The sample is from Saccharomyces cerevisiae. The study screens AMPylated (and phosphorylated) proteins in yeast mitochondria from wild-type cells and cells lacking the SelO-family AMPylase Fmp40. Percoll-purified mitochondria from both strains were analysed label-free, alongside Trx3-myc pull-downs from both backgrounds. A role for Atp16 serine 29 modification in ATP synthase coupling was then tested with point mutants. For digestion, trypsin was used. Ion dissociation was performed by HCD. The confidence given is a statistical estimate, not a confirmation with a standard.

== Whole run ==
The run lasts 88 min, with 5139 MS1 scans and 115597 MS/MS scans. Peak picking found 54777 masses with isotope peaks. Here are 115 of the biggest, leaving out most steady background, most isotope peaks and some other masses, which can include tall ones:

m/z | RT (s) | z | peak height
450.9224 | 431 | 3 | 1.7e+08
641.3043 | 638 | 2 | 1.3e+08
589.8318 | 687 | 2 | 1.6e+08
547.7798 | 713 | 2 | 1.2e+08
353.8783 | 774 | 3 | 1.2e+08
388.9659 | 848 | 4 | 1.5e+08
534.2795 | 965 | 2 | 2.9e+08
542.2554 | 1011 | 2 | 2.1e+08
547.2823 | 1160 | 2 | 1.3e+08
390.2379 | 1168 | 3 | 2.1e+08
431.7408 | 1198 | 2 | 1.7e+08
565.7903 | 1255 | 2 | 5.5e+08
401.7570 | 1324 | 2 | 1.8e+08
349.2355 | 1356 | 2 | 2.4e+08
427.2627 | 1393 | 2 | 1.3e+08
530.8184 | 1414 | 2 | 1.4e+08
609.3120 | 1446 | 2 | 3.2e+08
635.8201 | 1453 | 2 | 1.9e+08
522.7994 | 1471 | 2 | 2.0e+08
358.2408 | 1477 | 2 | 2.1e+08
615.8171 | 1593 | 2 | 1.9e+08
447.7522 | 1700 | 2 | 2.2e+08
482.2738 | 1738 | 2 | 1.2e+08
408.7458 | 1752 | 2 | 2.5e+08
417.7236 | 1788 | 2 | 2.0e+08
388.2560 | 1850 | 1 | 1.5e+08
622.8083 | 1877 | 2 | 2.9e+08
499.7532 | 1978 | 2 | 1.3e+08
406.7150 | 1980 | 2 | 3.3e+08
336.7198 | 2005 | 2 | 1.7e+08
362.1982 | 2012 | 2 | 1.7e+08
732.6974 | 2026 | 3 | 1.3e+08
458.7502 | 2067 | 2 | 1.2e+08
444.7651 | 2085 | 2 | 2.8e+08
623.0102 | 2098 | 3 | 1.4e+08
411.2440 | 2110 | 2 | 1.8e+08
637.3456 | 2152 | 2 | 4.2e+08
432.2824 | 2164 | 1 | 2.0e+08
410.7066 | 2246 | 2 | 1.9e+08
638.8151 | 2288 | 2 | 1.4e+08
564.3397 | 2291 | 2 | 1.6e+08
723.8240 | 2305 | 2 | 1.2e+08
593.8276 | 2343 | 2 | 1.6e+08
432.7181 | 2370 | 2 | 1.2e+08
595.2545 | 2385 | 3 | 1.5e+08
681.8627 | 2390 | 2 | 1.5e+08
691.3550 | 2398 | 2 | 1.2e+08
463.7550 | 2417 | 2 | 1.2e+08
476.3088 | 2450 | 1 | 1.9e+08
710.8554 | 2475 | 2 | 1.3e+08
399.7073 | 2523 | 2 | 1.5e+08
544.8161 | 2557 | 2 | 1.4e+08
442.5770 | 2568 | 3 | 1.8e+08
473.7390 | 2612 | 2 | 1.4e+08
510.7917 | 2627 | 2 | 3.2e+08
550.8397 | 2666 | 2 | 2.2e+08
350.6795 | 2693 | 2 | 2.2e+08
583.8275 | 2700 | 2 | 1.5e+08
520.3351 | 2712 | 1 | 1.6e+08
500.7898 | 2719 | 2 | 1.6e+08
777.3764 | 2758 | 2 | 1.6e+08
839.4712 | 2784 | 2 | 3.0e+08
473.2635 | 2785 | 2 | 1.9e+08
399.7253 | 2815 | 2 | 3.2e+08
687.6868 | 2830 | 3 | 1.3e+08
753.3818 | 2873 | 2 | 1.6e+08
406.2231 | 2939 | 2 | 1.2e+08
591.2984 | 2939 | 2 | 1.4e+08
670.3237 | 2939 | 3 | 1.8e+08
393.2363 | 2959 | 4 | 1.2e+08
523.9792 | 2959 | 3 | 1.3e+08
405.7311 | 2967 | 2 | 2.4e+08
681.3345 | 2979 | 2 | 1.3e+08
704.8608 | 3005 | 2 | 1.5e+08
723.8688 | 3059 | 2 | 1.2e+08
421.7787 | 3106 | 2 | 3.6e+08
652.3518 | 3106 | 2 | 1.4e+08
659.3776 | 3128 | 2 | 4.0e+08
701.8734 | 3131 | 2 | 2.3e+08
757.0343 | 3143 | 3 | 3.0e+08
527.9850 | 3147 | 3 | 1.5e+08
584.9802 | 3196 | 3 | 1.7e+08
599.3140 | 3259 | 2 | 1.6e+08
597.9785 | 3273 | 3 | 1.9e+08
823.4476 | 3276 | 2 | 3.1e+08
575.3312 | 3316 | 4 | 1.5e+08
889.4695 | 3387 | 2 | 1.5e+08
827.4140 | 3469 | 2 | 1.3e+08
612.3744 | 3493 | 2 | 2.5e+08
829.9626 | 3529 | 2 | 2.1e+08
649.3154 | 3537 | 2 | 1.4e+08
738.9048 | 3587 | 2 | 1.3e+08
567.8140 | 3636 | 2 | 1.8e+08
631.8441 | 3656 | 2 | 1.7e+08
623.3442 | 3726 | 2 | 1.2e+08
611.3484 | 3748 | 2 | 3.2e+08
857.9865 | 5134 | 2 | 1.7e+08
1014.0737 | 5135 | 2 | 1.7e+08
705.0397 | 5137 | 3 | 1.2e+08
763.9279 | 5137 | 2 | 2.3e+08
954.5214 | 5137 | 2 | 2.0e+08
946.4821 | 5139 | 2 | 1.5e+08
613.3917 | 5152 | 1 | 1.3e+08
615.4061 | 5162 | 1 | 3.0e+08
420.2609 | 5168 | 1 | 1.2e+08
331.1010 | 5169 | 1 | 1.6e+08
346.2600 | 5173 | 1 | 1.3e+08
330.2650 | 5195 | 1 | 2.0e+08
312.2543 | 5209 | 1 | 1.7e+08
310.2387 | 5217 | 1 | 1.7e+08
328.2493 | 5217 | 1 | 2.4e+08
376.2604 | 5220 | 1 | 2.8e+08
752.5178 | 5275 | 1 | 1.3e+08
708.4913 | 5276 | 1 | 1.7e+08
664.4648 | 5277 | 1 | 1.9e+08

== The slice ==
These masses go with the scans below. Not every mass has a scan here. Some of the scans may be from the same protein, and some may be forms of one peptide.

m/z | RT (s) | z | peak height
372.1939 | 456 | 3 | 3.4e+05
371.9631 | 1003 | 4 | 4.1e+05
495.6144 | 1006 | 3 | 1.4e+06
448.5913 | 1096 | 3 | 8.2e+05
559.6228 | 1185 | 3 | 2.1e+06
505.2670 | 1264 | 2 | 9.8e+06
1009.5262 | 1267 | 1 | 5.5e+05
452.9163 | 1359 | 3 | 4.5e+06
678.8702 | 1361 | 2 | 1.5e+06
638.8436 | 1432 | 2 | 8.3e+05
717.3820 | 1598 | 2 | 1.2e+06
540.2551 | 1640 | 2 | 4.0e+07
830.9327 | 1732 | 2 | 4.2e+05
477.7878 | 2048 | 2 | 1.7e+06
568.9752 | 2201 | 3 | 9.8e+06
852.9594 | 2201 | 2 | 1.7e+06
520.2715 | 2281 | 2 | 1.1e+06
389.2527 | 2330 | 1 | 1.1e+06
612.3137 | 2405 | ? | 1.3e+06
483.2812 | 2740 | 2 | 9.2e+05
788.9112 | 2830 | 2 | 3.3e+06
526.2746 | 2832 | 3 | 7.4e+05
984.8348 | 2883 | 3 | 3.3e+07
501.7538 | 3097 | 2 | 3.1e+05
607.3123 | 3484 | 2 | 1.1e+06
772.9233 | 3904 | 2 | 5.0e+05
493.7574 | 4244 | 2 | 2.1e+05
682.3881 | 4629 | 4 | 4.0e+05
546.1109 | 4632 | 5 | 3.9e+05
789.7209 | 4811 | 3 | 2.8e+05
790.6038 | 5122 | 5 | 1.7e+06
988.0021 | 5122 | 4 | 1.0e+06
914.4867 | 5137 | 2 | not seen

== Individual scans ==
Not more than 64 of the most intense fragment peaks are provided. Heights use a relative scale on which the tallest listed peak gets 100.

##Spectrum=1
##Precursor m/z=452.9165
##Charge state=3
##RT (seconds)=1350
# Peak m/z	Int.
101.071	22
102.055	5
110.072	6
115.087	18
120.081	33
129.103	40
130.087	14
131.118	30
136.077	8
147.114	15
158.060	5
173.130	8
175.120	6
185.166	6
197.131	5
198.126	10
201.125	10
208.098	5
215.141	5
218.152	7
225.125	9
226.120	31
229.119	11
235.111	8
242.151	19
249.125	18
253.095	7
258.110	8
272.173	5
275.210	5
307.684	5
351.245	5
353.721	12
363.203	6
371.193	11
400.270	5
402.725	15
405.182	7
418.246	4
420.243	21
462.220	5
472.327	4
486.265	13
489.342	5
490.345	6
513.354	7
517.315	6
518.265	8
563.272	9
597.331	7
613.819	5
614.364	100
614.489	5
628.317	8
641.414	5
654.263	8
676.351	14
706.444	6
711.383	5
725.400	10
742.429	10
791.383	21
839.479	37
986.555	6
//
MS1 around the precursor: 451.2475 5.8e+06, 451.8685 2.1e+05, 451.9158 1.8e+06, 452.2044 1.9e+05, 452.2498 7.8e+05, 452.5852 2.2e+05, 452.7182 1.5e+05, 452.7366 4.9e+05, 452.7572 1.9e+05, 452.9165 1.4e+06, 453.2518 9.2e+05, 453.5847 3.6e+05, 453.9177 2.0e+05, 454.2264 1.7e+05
Possible sequences:
  LQEFPQPVRDK | 99%
Peaks accounted for: 614.364 is y5, 129.103 is y1-H2O, 839.479 is y7, 120.081 is F immonium, 226.120 is int PQ, 101.071 is Q immonium, 420.243 is y7²⁺, 242.151 is b2, 147.114 is y1, 130.087 is y1-NH3, 371.193 is b3, 198.126 is int PQ-CO, 742.429 is y6, 725.400 is y6-NH3, 225.125 is b2-NH3, 518.265 is b4, 258.110 is int QE, 597.331 is y5-NH3, 405.182 is int QEF, 363.203 is y6-NH3²⁺, 986.555 is y8, 517.315 is y4, 197.131 is int PV, 102.055 is E immonium, 307.684 is y5²⁺, 613.819 is y10-NH3²⁺, 418.246 is y3
Looks chimeric with: IDLTDEAK, 2+, precursor 452.74. Ions: 218.152 is y2, 229.119 is b2, 462.220 is y4, 563.272 is y5, 676.351 is y6, 791.383 is y7

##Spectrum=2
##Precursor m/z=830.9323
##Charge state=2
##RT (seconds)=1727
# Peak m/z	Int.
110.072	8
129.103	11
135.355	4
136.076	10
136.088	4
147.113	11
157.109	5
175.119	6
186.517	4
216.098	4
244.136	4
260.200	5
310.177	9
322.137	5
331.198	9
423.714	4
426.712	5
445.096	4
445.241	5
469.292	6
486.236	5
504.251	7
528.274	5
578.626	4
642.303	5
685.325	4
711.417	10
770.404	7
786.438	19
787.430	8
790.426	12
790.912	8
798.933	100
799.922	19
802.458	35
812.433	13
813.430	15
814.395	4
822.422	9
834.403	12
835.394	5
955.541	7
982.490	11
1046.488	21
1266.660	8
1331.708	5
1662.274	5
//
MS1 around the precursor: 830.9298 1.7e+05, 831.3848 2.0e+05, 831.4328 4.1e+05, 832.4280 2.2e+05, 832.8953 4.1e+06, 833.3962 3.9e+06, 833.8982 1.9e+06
Possible sequences:
  RSPTGIVLMNM[Oxidation]GGPSK | 85%
Peaks accounted for: 798.933 is prec-CH4SO²⁺, 129.103 is y1-H2O, 147.113 is y1, 711.417 is b7, 822.422 is prec-NH3²⁺, 331.198 is y3, 1266.660 is b13-CH4SO, 955.541 is b9, 445.241 is y5

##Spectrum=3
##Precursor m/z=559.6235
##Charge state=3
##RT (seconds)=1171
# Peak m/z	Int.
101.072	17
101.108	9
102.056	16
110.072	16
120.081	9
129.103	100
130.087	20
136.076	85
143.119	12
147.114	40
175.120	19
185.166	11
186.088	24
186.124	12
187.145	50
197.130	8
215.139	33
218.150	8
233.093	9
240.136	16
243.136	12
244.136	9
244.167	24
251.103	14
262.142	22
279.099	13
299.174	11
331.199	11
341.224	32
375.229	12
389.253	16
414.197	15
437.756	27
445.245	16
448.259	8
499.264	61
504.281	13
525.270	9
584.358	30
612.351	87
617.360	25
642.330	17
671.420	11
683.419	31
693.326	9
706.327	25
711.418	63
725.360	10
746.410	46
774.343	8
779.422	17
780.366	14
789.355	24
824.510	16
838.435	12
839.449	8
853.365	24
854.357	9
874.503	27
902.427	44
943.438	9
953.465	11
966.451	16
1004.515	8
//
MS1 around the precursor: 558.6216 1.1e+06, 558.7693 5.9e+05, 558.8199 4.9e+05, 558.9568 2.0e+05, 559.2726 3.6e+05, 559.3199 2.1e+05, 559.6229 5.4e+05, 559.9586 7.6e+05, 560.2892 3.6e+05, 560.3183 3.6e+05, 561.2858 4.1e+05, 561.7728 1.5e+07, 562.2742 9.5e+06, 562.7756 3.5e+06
Compared with scan 2, this peptide measures about 16.00 Da heavier. Shared peaks include scan 2's b7, y1, y3 and y5.
Possible sequences:
  RSPTGIVLM[Oxidation]NM[Oxidation]GGPSK | 99%
Peaks accounted for: 129.103 is y1-H2O, 612.351 is b6, 711.418 is b7, 499.264 is b5, 147.114 is y1, 584.358 is a6, 706.327 is y7, 853.365 is y8, 130.087 is y1-NH3, 642.330 is y7-CH4SO, 445.245 is y5, 824.510 is b8, 966.451 is y9, 331.199 is y3, 101.108 is K immonium, 244.136 is b2

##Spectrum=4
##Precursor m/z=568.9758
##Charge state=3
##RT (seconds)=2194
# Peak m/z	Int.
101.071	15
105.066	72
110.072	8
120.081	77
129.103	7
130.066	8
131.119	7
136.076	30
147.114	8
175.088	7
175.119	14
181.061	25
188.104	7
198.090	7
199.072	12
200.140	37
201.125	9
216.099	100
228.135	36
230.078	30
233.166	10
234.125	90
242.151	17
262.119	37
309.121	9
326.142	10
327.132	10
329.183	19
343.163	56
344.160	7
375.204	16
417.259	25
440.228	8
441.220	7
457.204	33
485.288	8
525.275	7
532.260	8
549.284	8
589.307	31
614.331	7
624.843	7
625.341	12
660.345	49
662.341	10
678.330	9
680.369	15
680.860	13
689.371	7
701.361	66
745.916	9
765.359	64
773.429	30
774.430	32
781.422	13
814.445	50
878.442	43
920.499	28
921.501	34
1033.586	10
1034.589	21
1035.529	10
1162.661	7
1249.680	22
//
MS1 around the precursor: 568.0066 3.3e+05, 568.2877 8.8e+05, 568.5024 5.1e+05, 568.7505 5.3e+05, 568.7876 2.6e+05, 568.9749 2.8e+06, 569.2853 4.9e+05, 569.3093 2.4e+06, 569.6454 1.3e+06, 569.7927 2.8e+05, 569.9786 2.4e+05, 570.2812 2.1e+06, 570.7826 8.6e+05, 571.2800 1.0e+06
Possible sequences:
  SQIQSQLFLAGDNRK | 99%
Peaks accounted for: 216.099 is b2, 120.081 is F immonium, 660.345 is y6, 589.307 is y5, 773.429 is y7, 920.499 is y8, 417.259 is y3, 329.183 is b3, 242.151 is int LAG, 101.071 is Q immonium, 199.072 is b2-NH3, 1033.586 is y9, 147.114 is y1, 129.103 is y1-H2O, 188.104 is a2, 624.843 is y11²⁺, 198.090 is b2-H2O, 344.160 is int QSQ

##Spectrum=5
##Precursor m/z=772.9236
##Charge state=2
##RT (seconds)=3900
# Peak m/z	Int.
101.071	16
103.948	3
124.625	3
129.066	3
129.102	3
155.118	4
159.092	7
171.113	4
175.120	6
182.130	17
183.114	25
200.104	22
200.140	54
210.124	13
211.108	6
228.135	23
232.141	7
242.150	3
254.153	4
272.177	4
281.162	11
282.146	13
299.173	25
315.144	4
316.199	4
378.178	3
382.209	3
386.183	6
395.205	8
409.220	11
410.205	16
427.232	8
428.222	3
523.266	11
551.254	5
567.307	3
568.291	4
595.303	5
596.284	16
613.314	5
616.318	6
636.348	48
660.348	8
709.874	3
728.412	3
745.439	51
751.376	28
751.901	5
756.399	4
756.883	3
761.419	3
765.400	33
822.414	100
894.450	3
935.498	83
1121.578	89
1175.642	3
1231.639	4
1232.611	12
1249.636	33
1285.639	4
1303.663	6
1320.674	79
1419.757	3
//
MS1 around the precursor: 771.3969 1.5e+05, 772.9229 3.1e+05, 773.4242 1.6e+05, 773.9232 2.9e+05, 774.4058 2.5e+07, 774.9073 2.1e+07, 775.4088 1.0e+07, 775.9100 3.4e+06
Possible sequences: no peptide assigned

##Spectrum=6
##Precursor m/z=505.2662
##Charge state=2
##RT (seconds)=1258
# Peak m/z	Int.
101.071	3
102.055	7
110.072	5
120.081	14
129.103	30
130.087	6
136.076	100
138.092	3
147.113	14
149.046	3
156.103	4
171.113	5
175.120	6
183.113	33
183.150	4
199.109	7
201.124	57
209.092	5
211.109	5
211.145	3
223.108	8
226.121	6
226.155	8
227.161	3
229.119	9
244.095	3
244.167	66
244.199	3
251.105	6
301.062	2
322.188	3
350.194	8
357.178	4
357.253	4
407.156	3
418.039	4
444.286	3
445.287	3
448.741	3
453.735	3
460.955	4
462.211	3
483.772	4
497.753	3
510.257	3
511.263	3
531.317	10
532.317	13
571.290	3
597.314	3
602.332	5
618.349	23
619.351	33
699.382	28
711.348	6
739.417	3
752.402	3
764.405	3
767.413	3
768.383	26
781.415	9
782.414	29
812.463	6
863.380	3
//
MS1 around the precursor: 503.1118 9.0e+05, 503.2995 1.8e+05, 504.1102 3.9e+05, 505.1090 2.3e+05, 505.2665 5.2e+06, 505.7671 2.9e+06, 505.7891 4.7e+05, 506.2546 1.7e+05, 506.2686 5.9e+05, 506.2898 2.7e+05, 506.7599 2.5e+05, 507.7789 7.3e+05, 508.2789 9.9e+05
Possible sequences:
  EVYSSSLPK | 99%
Peaks accounted for: 136.076 is Y immonium, 244.167 is y2, 201.124 is a2, 129.103 is y1-H2O, 618.349 is y6, 147.113 is y1, 531.317 is y5, 229.119 is b2, 781.415 is y7, 223.108 is int YS-CO, 226.155 is y2-H2O, 102.055 is a1, 130.087 is y1-NH3, 251.105 is int YS, 211.109 is b2-H2O, 183.150 is int LP-CO, 357.253 is y3, 444.286 is y4, 211.145 is int LP

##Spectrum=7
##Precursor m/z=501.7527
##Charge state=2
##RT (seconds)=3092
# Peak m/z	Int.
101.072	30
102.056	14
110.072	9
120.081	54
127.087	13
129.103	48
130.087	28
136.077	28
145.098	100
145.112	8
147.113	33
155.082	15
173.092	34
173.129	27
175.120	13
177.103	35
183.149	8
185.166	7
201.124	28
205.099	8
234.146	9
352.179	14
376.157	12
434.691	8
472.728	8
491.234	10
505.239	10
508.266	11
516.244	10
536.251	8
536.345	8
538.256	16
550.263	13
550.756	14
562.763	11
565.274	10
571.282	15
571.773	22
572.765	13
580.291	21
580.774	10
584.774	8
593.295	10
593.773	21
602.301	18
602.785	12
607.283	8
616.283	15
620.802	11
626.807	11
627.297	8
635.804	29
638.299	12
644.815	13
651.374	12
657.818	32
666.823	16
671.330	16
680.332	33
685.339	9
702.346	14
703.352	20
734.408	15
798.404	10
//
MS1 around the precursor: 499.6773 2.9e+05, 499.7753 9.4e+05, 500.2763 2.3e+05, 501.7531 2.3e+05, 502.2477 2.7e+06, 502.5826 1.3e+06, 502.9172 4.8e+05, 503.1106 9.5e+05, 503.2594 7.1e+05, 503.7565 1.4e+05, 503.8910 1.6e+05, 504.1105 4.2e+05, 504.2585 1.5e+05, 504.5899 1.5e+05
Possible sequences:
  GFM[Oxidation]DLLYK | 98%
Peaks accounted for: 120.081 is F immonium, 129.103 is y1-H2O, 177.103 is a2, 147.113 is y1, 130.087 is y1-NH3, 136.077 is Y immonium, 734.408 is y6-CH4SO, 651.374 is y5, 516.244 is b5-CH4SO, 798.404 is y6, 536.345 is y4, 205.099 is b2

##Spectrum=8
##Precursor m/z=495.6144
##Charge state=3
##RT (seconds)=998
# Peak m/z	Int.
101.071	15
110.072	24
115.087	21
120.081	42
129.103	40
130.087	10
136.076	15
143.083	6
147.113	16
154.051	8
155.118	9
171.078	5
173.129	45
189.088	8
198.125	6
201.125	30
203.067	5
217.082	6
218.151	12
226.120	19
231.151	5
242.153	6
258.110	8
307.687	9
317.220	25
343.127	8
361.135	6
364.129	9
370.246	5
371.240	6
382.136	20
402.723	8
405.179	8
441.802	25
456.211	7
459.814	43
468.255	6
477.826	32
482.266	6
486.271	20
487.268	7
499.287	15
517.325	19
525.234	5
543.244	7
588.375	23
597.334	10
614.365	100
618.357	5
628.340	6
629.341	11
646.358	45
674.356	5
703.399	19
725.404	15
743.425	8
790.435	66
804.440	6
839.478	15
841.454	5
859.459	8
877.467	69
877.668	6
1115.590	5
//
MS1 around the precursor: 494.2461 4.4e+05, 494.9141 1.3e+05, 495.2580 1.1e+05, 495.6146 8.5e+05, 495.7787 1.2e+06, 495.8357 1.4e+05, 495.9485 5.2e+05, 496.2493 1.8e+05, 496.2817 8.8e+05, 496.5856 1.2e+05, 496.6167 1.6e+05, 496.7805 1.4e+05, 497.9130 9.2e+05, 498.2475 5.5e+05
Relative to scan 1, this peptide measures about 128.09 Da heavier. The peaks in common include that scan's y1, y5, y5²⁺ and y7. Shifted by that mass: that scan's b2 to 370.246 (b3 here), b3 to 499.287 (b4 here), b4 to 646.358 (b5 here).
Possible sequences:
  KLQEFPQPVRDK | 90%
Peaks accounted for: 614.365 is y5, 646.358 is b5, 120.081 is F immonium, 129.103 is y1-H2O, 147.113 is y1, 725.404 is b6-H2O, 101.071 is Q immonium, 499.287 is b4, 839.478 is y7, 130.087 is y1-NH3, 597.334 is y5-NH3, 307.687 is y5²⁺, 405.179 is int QEF, 482.266 is b4-NH3, 1115.590 is y9, 370.246 is b3
Looks chimeric with: LSSDASIVAK, 2+, precursor 495.78. Ions: 201.125 is b2, 218.151 is y2, 317.220 is y3, 588.375 is y6, 703.399 is y7, 790.435 is y8, 877.467 is y9

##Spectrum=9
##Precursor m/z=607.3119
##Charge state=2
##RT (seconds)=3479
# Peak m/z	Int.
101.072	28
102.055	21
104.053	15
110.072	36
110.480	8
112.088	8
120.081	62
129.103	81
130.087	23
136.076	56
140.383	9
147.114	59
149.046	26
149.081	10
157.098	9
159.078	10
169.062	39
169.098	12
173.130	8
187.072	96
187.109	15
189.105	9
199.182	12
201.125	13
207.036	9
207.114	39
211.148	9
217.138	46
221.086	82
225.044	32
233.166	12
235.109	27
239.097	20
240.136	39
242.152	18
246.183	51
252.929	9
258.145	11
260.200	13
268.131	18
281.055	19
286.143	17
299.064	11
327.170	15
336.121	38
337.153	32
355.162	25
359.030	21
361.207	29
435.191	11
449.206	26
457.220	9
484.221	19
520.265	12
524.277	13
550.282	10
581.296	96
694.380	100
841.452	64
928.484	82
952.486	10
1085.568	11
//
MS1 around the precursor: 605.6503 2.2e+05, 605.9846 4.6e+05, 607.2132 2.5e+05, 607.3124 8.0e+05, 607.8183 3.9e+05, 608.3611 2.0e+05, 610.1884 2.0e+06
Possible sequences:
  EGVSFLGYDVK | 99%
Peaks accounted for: 694.380 is y6, 581.296 is y5, 187.072 is b2, 928.484 is y8, 129.103 is y1-H2O, 841.452 is y7, 120.081 is F immonium, 147.114 is y1, 136.076 is Y immonium, 246.183 is y2, 169.062 is b2-H2O, 207.114 is int SF-CO, 336.121 is int GYD, 361.207 is y3, 235.109 is int SF, 449.206 is int LGYD, 355.162 is b4-H2O, 130.087 is y1-NH3, 102.055 is a1, 268.131 is b3-H2O, 286.143 is b3, 187.109 is int VS, 524.277 is y4, 169.098 is int VS-H2O, 435.191 is int GYDV, 258.145 is a3, 159.078 is a2, 157.098 is int GV

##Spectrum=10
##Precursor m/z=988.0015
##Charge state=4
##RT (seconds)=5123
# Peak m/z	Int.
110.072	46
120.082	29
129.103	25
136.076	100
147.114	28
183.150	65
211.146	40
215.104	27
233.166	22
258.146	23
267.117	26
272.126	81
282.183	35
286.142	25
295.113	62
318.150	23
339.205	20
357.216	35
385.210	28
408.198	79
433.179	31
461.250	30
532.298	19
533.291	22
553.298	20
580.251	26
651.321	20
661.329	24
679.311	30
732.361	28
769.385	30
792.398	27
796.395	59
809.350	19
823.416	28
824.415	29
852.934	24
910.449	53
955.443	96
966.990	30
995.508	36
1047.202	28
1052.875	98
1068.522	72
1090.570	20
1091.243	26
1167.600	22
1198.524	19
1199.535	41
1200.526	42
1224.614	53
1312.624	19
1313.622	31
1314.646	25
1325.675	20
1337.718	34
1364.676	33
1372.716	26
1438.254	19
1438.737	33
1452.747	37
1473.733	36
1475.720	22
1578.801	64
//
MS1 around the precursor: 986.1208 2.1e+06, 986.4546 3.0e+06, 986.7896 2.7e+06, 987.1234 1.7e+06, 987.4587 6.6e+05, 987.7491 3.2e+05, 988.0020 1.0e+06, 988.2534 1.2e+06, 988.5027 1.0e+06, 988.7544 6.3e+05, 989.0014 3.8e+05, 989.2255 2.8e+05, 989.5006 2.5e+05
Possible sequences:
  VDGLM[Oxidation]FIPIAFTSDHIETLHEIDLGVIGESEYKDK selected as M+1 | 90%
Peaks accounted for: 136.076 is Y immonium, 1052.875 is y28³⁺, 955.443 is y8, 272.126 is b3, 408.198 is int LM[Oxidation]F, 1068.522 is y9, 183.150 is int IP-CO, 1578.801 is y28²⁺, 295.113 is int M[Oxidation]F, 1224.614 is y11, 110.072 is H immonium, 211.146 is int IP, 1452.747 is y13, 1473.733 is y26²⁺, 357.216 is a4, 282.183 is int PIA, 1337.718 is y12, 1364.676 is y24²⁺, 433.179 is int DGLM[Oxidation], 679.311 is b6, 769.385 is y6, 120.082 is F immonium, 385.210 is b4, 147.114 is y1, 215.104 is b2, 792.398 is b7, 267.117 is int M[Oxidation]F-CO, 286.142 is int DGL, 129.103 is y1-H2O, 318.150 is int GLM[Oxidation], 1167.600 is y10, 1090.570 is y29³⁺, 553.298 is y4, 651.321 is a6

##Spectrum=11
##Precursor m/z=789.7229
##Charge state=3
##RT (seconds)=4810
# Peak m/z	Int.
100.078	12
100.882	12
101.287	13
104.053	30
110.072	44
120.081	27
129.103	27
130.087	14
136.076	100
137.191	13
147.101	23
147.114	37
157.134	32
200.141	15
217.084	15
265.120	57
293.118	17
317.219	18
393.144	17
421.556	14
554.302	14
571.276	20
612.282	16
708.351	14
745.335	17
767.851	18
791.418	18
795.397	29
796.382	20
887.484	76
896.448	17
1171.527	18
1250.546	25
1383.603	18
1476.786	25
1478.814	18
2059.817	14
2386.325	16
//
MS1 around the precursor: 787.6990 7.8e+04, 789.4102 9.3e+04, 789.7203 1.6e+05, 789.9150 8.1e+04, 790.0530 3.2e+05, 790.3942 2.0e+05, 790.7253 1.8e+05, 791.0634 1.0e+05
Possible sequences: none found

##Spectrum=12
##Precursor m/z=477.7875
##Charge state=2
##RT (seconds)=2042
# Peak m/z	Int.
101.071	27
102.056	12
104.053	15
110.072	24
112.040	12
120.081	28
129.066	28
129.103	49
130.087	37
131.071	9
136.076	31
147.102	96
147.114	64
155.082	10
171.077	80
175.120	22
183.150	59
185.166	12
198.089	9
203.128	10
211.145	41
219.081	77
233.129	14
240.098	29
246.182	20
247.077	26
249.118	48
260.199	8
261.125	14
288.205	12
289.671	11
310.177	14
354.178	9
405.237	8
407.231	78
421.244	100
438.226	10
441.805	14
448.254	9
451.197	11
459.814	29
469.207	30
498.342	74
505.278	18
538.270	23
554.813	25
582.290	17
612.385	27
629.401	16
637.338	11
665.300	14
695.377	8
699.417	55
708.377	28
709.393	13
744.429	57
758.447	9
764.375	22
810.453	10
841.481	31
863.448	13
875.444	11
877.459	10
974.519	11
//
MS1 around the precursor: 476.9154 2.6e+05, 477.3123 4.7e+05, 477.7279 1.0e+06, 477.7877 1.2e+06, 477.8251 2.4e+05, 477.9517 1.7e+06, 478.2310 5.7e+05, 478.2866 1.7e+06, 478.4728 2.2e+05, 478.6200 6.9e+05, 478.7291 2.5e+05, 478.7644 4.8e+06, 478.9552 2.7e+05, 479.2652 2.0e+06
Possible sequences:
  IPGAQDIIK | 98%
Peaks accounted for: 421.244 is y8²⁺, 147.114 is y1, 183.150 is a2, 744.429 is y7, 129.103 is y1-H2O, 211.145 is b2, 130.087 is y1-NH3, 841.481 is y8, 469.207 is int PGAQD, 101.071 is Q immonium, 582.290 is b6, 354.178 is int PGAQ, 260.199 is y2, 695.377 is b7
Looks chimeric with: DMAVMPYK, 2+, precursor 477.73. Ions: 247.077 is b2, 310.177 is y2, 407.231 is y3, 538.270 is y4, 637.338 is y5, 708.377 is y6

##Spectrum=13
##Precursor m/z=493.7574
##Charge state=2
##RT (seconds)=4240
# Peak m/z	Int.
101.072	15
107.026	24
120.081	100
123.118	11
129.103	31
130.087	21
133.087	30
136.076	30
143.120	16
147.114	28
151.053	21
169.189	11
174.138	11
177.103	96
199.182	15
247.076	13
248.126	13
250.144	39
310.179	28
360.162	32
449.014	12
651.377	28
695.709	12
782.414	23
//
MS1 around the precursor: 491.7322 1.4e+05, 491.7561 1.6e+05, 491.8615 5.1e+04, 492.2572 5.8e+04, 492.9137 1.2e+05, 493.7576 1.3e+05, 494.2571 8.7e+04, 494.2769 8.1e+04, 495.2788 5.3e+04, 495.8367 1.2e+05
Against scan 7, this peptide measures about 15.99 Da lighter. The peaks in common include scan 7's y1 and y5. Moved by the same mass: that scan's y6 to 782.414.
Possible sequences:
  GFMDLLYK | 98%
Peaks accounted for: 120.081 is F immonium, 177.103 is a2, 360.162 is int MDL, 129.103 is y1-H2O, 136.076 is Y immonium, 310.179 is y2, 147.114 is y1, 651.377 is y5, 782.414 is y6, 130.087 is y1-NH3, 247.076 is int MD

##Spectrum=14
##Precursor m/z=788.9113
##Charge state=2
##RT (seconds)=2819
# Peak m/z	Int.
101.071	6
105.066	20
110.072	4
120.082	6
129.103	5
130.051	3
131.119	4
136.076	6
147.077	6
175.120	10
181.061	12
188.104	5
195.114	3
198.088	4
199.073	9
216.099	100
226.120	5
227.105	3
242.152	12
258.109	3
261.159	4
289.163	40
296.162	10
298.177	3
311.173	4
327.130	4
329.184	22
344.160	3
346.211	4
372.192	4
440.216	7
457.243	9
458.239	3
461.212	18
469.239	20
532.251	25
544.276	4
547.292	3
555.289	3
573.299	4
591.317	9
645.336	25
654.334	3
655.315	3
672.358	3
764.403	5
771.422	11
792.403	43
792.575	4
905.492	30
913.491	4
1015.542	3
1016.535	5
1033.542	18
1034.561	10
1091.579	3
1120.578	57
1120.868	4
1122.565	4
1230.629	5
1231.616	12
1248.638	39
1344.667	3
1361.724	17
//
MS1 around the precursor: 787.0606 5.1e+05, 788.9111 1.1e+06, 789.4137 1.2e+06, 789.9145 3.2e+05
Against scan 4, this peptide measures about 128.10 Da lighter. The peaks in common include scan 4's b2 and b3. Moved by the same mass: scan 4's y3 to 289.163 (y2 here), y5 to 461.212 (y4 here), y6 to 532.251 (y5 here), y7 to 645.336 (y6 here), y8 to 792.403 (y7 here).
Possible sequences:
  SQIQSQLFLAGDNR | 99%
Peaks accounted for: 216.099 is b2, 1120.578 is y10, 792.403 is y7, 289.163 is y2, 1248.638 is y11, 905.492 is y8, 645.336 is y6, 532.251 is y5, 329.184 is b3, 461.212 is y4, 1033.542 is y9, 1361.724 is y12, 1231.616 is y11-NH3, 242.152 is int QI, 175.120 is y1, 457.243 is b4, 199.073 is b2-NH3, 440.216 is b4-NH3, 101.071 is Q immonium, 120.082 is F immonium, 188.104 is a2, 1230.629 is y11-H2O, 198.088 is b2-H2O, 544.276 is b5, 311.173 is b3-H2O, 1015.542 is y9-H2O, 672.358 is y12-H2O²⁺, 344.160 is int QSQ

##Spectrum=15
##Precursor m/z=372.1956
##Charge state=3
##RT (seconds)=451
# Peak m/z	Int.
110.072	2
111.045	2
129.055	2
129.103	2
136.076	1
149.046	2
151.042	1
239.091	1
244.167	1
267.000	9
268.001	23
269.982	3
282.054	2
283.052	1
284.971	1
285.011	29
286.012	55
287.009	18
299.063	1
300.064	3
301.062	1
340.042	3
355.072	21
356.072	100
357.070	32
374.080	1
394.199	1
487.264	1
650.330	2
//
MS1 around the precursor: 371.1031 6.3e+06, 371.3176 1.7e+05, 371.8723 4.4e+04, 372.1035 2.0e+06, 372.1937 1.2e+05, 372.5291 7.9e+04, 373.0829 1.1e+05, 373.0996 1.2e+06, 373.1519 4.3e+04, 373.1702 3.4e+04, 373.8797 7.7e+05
Possible sequences:
  VIDHYTNPR | 90%
Peaks accounted for: 650.330 is y5, 110.072 is H immonium, 394.199 is y6²⁺, 487.264 is y4, 136.076 is Y immonium

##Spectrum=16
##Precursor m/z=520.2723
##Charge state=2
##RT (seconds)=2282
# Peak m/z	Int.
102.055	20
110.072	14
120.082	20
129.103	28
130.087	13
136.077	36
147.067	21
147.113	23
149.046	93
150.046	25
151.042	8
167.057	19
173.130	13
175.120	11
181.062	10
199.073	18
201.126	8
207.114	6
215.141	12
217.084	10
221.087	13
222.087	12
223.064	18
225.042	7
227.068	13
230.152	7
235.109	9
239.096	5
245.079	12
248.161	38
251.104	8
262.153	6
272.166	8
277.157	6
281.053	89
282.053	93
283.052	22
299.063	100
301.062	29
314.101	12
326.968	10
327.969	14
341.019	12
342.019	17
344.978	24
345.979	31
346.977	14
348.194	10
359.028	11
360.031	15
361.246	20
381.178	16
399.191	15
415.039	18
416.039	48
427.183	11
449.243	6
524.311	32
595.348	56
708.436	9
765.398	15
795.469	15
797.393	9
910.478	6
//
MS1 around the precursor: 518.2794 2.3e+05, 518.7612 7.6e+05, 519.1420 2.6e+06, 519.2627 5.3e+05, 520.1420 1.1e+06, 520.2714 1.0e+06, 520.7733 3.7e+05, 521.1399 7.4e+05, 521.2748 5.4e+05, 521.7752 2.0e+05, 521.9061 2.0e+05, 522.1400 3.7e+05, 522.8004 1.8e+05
Possible sequences:
  EDSLAYLTK | 99%
Peaks accounted for: 595.348 is y5, 248.161 is y2, 136.077 is Y immonium, 524.311 is y4, 129.103 is y1-H2O, 147.113 is y1, 361.246 is y3, 102.055 is a1, 795.469 is y7, 227.068 is b2-H2O, 130.087 is y1-NH3, 245.079 is b2, 314.101 is b3-H2O, 427.183 is b4-H2O, 217.084 is a2, 348.194 is int LAY, 708.436 is y6, 230.152 is y2-H2O, 449.243 is int AYLT

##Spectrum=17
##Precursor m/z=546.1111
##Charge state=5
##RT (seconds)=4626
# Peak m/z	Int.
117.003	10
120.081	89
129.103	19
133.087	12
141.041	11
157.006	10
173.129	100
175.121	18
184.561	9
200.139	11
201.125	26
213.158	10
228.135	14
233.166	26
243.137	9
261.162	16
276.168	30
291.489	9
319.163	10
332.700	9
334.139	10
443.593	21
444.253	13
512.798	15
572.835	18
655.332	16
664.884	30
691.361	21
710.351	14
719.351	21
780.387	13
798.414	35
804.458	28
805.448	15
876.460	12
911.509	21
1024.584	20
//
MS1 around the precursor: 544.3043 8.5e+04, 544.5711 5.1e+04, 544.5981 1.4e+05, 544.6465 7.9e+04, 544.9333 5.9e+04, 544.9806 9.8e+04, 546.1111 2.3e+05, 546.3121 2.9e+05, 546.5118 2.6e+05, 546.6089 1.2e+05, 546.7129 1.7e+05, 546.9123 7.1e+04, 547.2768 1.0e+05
Possible sequences:
  SLRPETNILFLNPSLNLLEHLHR | 90%
Peaks accounted for: 173.129 is a2, 120.081 is F immonium, 798.414 is b7, 664.884 is y11²⁺, 804.458 is y6, 233.166 is int LF-CO, 201.125 is b2, 911.509 is b8, 443.593 is y11³⁺, 691.361 is y5, 1024.584 is b9, 572.835 is y9²⁺, 175.121 is y1, 261.162 is int LF, 512.798 is b9²⁺, 228.135 is int NI, 780.387 is b7-H2O, 243.137 is int LE

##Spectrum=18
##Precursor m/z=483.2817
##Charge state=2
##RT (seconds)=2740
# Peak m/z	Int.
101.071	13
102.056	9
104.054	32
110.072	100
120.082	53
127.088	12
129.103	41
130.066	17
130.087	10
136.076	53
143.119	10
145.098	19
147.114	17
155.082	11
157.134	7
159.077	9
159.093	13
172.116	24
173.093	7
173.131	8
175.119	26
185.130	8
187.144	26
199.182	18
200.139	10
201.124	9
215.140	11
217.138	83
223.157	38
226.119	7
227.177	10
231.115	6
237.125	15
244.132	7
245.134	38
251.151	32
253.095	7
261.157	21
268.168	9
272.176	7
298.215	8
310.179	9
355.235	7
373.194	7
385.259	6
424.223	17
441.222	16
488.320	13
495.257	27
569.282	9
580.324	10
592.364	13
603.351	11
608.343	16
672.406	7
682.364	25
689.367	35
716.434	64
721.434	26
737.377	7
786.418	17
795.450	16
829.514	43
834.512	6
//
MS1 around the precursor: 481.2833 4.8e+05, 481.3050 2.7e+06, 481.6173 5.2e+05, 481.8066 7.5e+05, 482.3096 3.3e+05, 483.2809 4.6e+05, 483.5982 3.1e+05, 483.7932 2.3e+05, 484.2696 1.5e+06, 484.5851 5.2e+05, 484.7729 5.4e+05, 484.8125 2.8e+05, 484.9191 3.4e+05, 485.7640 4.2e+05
Possible sequences:
  MLLIAYNK | 99%
Peaks accounted for: 217.138 is a2, 136.076 is Y immonium, 129.103 is y1-H2O, 245.134 is b2, 104.054 is M immonium, 495.257 is y4, 721.434 is y6, 261.157 is y2, 424.223 is y3, 147.114 is y1, 608.343 is y5, 130.087 is y1-NH3, 298.215 is int LIA, 244.132 is y2-NH3, 834.512 is y7

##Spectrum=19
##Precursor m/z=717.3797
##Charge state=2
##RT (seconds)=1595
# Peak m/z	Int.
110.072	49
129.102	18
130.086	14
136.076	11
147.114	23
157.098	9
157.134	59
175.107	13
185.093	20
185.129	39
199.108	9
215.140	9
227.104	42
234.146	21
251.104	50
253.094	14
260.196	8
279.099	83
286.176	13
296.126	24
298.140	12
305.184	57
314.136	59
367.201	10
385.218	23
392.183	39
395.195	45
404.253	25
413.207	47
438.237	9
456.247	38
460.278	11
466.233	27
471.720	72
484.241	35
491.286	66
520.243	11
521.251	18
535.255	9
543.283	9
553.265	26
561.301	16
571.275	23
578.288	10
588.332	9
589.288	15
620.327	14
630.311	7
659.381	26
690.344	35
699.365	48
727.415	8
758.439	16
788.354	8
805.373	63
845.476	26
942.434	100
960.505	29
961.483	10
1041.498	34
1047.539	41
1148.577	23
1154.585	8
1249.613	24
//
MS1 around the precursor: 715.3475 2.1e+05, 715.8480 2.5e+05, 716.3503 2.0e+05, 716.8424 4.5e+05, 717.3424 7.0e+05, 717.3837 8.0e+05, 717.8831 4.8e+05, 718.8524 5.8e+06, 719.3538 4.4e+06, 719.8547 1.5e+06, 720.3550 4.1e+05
Possible sequences:
  AITTSN[Deamidated]SVAQAELK | 99%
Peaks accounted for: 157.134 is a2, 1047.539 is y10, 185.129 is b2, 456.247 is b5-H2O, 960.505 is y9, 845.476 is y8, 659.381 is y6, 1249.613 is y12, 1148.577 is y11, 147.114 is y1, 571.275 is b6-H2O, 129.102 is y1-H2O, 758.439 is y7, 589.288 is b6, 130.086 is y1-NH3, 286.176 is b3, 460.278 is y4, 588.332 is y5, 260.196 is y2

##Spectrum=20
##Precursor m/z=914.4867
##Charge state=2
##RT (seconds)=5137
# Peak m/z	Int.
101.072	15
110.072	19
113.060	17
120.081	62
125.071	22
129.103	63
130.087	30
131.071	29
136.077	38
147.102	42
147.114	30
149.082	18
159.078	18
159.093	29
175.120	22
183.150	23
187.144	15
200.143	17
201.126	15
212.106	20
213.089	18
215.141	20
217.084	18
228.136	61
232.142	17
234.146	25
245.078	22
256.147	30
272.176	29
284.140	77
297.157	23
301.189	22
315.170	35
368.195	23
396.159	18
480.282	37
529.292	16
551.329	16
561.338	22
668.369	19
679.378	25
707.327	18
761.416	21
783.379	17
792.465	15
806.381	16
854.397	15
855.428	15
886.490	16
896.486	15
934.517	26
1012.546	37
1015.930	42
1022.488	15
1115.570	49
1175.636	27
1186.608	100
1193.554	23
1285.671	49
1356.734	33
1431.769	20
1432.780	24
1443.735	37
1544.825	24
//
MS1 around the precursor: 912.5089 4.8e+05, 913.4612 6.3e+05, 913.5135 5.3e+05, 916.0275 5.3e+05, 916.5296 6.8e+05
Possible sequences:
  PWLGAQTAEIAEFLGPK | 60%
Peaks accounted for: 284.140 is b2, 129.103 is y1-H2O, 120.081 is F immonium, 1285.671 is y12-H2O, 1356.734 is y13-H2O, 130.087 is y1-NH3, 256.147 is a2, 147.114 is y1, 159.093 is W immonium, 1175.636 is y11, 1544.825 is y15, 1432.780 is y14 isotope, 561.338 is y5, 301.189 is y3, 761.416 is y7, 1431.769 is y14, 529.292 is y10-NH3²⁺, 101.072 is Q immonium

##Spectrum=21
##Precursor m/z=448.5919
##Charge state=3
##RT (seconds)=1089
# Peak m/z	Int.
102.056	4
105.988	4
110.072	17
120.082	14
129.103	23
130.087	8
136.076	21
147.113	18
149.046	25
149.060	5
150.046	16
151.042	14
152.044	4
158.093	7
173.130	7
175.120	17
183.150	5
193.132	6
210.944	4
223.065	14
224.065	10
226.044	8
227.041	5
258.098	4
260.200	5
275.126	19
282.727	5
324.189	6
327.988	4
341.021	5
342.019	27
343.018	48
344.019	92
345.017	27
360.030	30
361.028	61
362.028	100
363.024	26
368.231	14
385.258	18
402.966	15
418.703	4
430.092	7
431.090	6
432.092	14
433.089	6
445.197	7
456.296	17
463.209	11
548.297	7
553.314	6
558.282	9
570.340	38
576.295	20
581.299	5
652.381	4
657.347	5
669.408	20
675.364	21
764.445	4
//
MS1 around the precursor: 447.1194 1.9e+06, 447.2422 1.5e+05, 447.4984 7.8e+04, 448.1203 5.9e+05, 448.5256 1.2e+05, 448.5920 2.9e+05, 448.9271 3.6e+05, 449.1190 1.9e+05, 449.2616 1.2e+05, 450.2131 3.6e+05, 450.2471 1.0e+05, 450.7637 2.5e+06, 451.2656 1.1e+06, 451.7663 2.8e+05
Possible sequences:
  HHTSLVVNAPIR | 99%
Peaks accounted for: 570.340 is y5, 675.364 is b6, 576.295 is b5, 669.408 is y6, 275.126 is b2, 385.258 is y3, 175.120 is y1, 110.072 is H immonium, 456.296 is y4, 368.231 is y3-NH3, 463.209 is b4, 558.282 is b5-H2O, 158.093 is y1-NH3, 548.297 is a5, 445.197 is b4-H2O, 553.314 is y5-NH3, 193.132 is y3²⁺, 657.347 is b6-H2O, 652.381 is y6-NH3

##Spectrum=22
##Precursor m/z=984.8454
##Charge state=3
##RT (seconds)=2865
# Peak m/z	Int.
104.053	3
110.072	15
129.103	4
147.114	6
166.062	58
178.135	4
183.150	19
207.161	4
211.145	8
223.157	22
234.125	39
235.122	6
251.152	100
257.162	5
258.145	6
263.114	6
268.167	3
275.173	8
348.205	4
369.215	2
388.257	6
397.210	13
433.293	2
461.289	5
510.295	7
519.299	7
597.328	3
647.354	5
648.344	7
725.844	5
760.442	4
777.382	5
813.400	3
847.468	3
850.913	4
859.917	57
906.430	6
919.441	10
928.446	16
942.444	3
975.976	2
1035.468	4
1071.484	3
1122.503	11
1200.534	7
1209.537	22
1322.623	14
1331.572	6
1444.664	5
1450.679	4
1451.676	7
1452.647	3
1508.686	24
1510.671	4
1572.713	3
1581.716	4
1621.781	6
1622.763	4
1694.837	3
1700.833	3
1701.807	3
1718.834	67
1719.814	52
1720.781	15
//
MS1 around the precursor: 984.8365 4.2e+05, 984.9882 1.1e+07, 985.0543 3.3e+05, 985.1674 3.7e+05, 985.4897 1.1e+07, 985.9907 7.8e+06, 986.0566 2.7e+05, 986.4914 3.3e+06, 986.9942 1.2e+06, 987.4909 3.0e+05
Possible sequences: no confident match

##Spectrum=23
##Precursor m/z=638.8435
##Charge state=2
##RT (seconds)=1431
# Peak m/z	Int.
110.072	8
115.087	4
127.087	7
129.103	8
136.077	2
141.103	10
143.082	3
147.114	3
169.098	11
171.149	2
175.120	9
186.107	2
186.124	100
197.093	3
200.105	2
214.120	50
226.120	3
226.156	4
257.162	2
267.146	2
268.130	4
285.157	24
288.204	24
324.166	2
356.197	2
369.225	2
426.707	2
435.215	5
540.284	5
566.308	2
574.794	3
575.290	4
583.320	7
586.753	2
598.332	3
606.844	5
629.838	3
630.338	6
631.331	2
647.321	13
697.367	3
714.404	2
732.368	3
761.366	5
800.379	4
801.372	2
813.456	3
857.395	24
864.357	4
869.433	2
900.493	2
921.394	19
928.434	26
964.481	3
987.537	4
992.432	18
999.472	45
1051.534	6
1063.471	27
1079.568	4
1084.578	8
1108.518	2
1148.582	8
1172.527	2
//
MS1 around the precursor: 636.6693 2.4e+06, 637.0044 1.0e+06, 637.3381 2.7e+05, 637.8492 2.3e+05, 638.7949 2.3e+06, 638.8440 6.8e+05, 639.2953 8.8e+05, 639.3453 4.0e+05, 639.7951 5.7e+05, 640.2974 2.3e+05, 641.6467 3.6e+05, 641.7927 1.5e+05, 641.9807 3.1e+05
Possible sequences:
  KPSSYVM[Oxidation]VPRP | 90%
Peaks accounted for: 1084.578 is y10-CH4SO, 1148.582 is y10, 1051.534 is y9, 630.338 is prec-NH3²⁺, 606.844 is prec-CH4SO²⁺, 575.290 is y10²⁺ isotope, 226.156 is b2, 697.367 is y6-NH3, 574.794 is y10²⁺, 629.838 is prec-H2O²⁺, 964.481 is y8, 900.493 is y8-CH4SO, 714.404 is y6, 369.225 is y3, 136.077 is Y immonium

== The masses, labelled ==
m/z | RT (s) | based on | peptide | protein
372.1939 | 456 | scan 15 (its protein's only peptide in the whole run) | VIDHYTNPR | ISU2 (rests on one peptide)
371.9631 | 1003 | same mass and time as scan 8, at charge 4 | KLQEFPQPVRDK | HEM15
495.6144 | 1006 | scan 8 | KLQEFPQPVRDK | HEM15
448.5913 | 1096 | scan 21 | HHTSLVVNAPIR | AI2
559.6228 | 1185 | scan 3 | RSPTGIVLM[Oxidation]NM[Oxidation]GGPSK | HEM15
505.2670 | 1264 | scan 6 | EVYSSSLPK | MRPL8
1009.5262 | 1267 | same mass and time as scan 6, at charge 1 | EVYSSSLPK | MRPL8
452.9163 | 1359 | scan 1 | LQEFPQPVRDK | HEM15
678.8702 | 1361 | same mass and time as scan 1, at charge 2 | LQEFPQPVRDK | HEM15
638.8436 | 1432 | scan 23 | KPSSYVM[Oxidation]VPRP | MRPL8
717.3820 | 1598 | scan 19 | AITTSN[Deamidated]SVAQAELK | MRPL8
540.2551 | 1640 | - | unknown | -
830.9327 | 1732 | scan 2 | RSPTGIVLMNM[Oxidation]GGPSK | HEM15
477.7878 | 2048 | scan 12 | IPGAQDIIK | CBS2
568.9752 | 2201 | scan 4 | SQIQSQLFLAGDNRK | MRPL8
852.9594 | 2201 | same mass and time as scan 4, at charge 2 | SQIQSQLFLAGDNRK | MRPL8
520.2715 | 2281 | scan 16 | EDSLAYLTK | AI2
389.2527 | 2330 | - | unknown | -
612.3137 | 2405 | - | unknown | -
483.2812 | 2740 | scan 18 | MLLIAYNK | AI2
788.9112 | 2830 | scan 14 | SQIQSQLFLAGDNR | MRPL8
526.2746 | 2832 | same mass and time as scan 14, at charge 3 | SQIQSQLFLAGDNR | MRPL8
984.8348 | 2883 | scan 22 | unknown | -
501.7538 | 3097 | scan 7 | GFM[Oxidation]DLLYK | AI2
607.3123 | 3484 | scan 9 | EGVSFLGYDVK | AI2
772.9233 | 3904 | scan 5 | unknown | -
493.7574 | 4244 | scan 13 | GFMDLLYK | AI2
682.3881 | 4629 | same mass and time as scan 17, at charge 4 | SLRPETNILFLNPSLNLLEHLHR | CBS2
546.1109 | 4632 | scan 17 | SLRPETNILFLNPSLNLLEHLHR | CBS2
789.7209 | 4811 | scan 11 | unknown | -
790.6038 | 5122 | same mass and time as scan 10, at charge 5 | VDGLM[Oxidation]FIPIAFTSDHIETLHEIDLGVIGESEYKDK selected as M+1 | HEM15
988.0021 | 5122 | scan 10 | VDGLM[Oxidation]FIPIAFTSDHIETLHEIDLGVIGESEYKDK selected as M+1 | HEM15
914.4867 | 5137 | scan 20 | PWLGAQTAEIAEFLGPK (uncertain) | HEM15, if the peptide is right

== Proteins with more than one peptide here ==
- Scans 1, 2, 3, 8 and 10: 4 peptides of Ferrochelatase, mitochondrial (HEM15, P16622). These scans cover residues 36-51, 216-227 and 298-332 of its 393 residues. Scan 20 may belong here too.
- Scans 4, 6, 14, 19 and 23: 5 peptides of Large ribosomal subunit protein bL17m (MRPL8, P22353). These scans cover residues 57-85, 216-224 and 228-238 of its 238 residues.
- Scans 7, 9, 13, 16, 18 and 21: 5 peptides of Putative COX1/OXI3 intron 2 protein (AI2, P03876). These scans cover residues 250-258, 294-301, 443-450, 604-614 and 637-648 of its 854 residues.
- Scans 12 and 17: 2 peptides of Cytochrome B translational activator CBS2 (CBS2, P14905). These scans cover residues 112-134 and 274-282 of its 389 residues.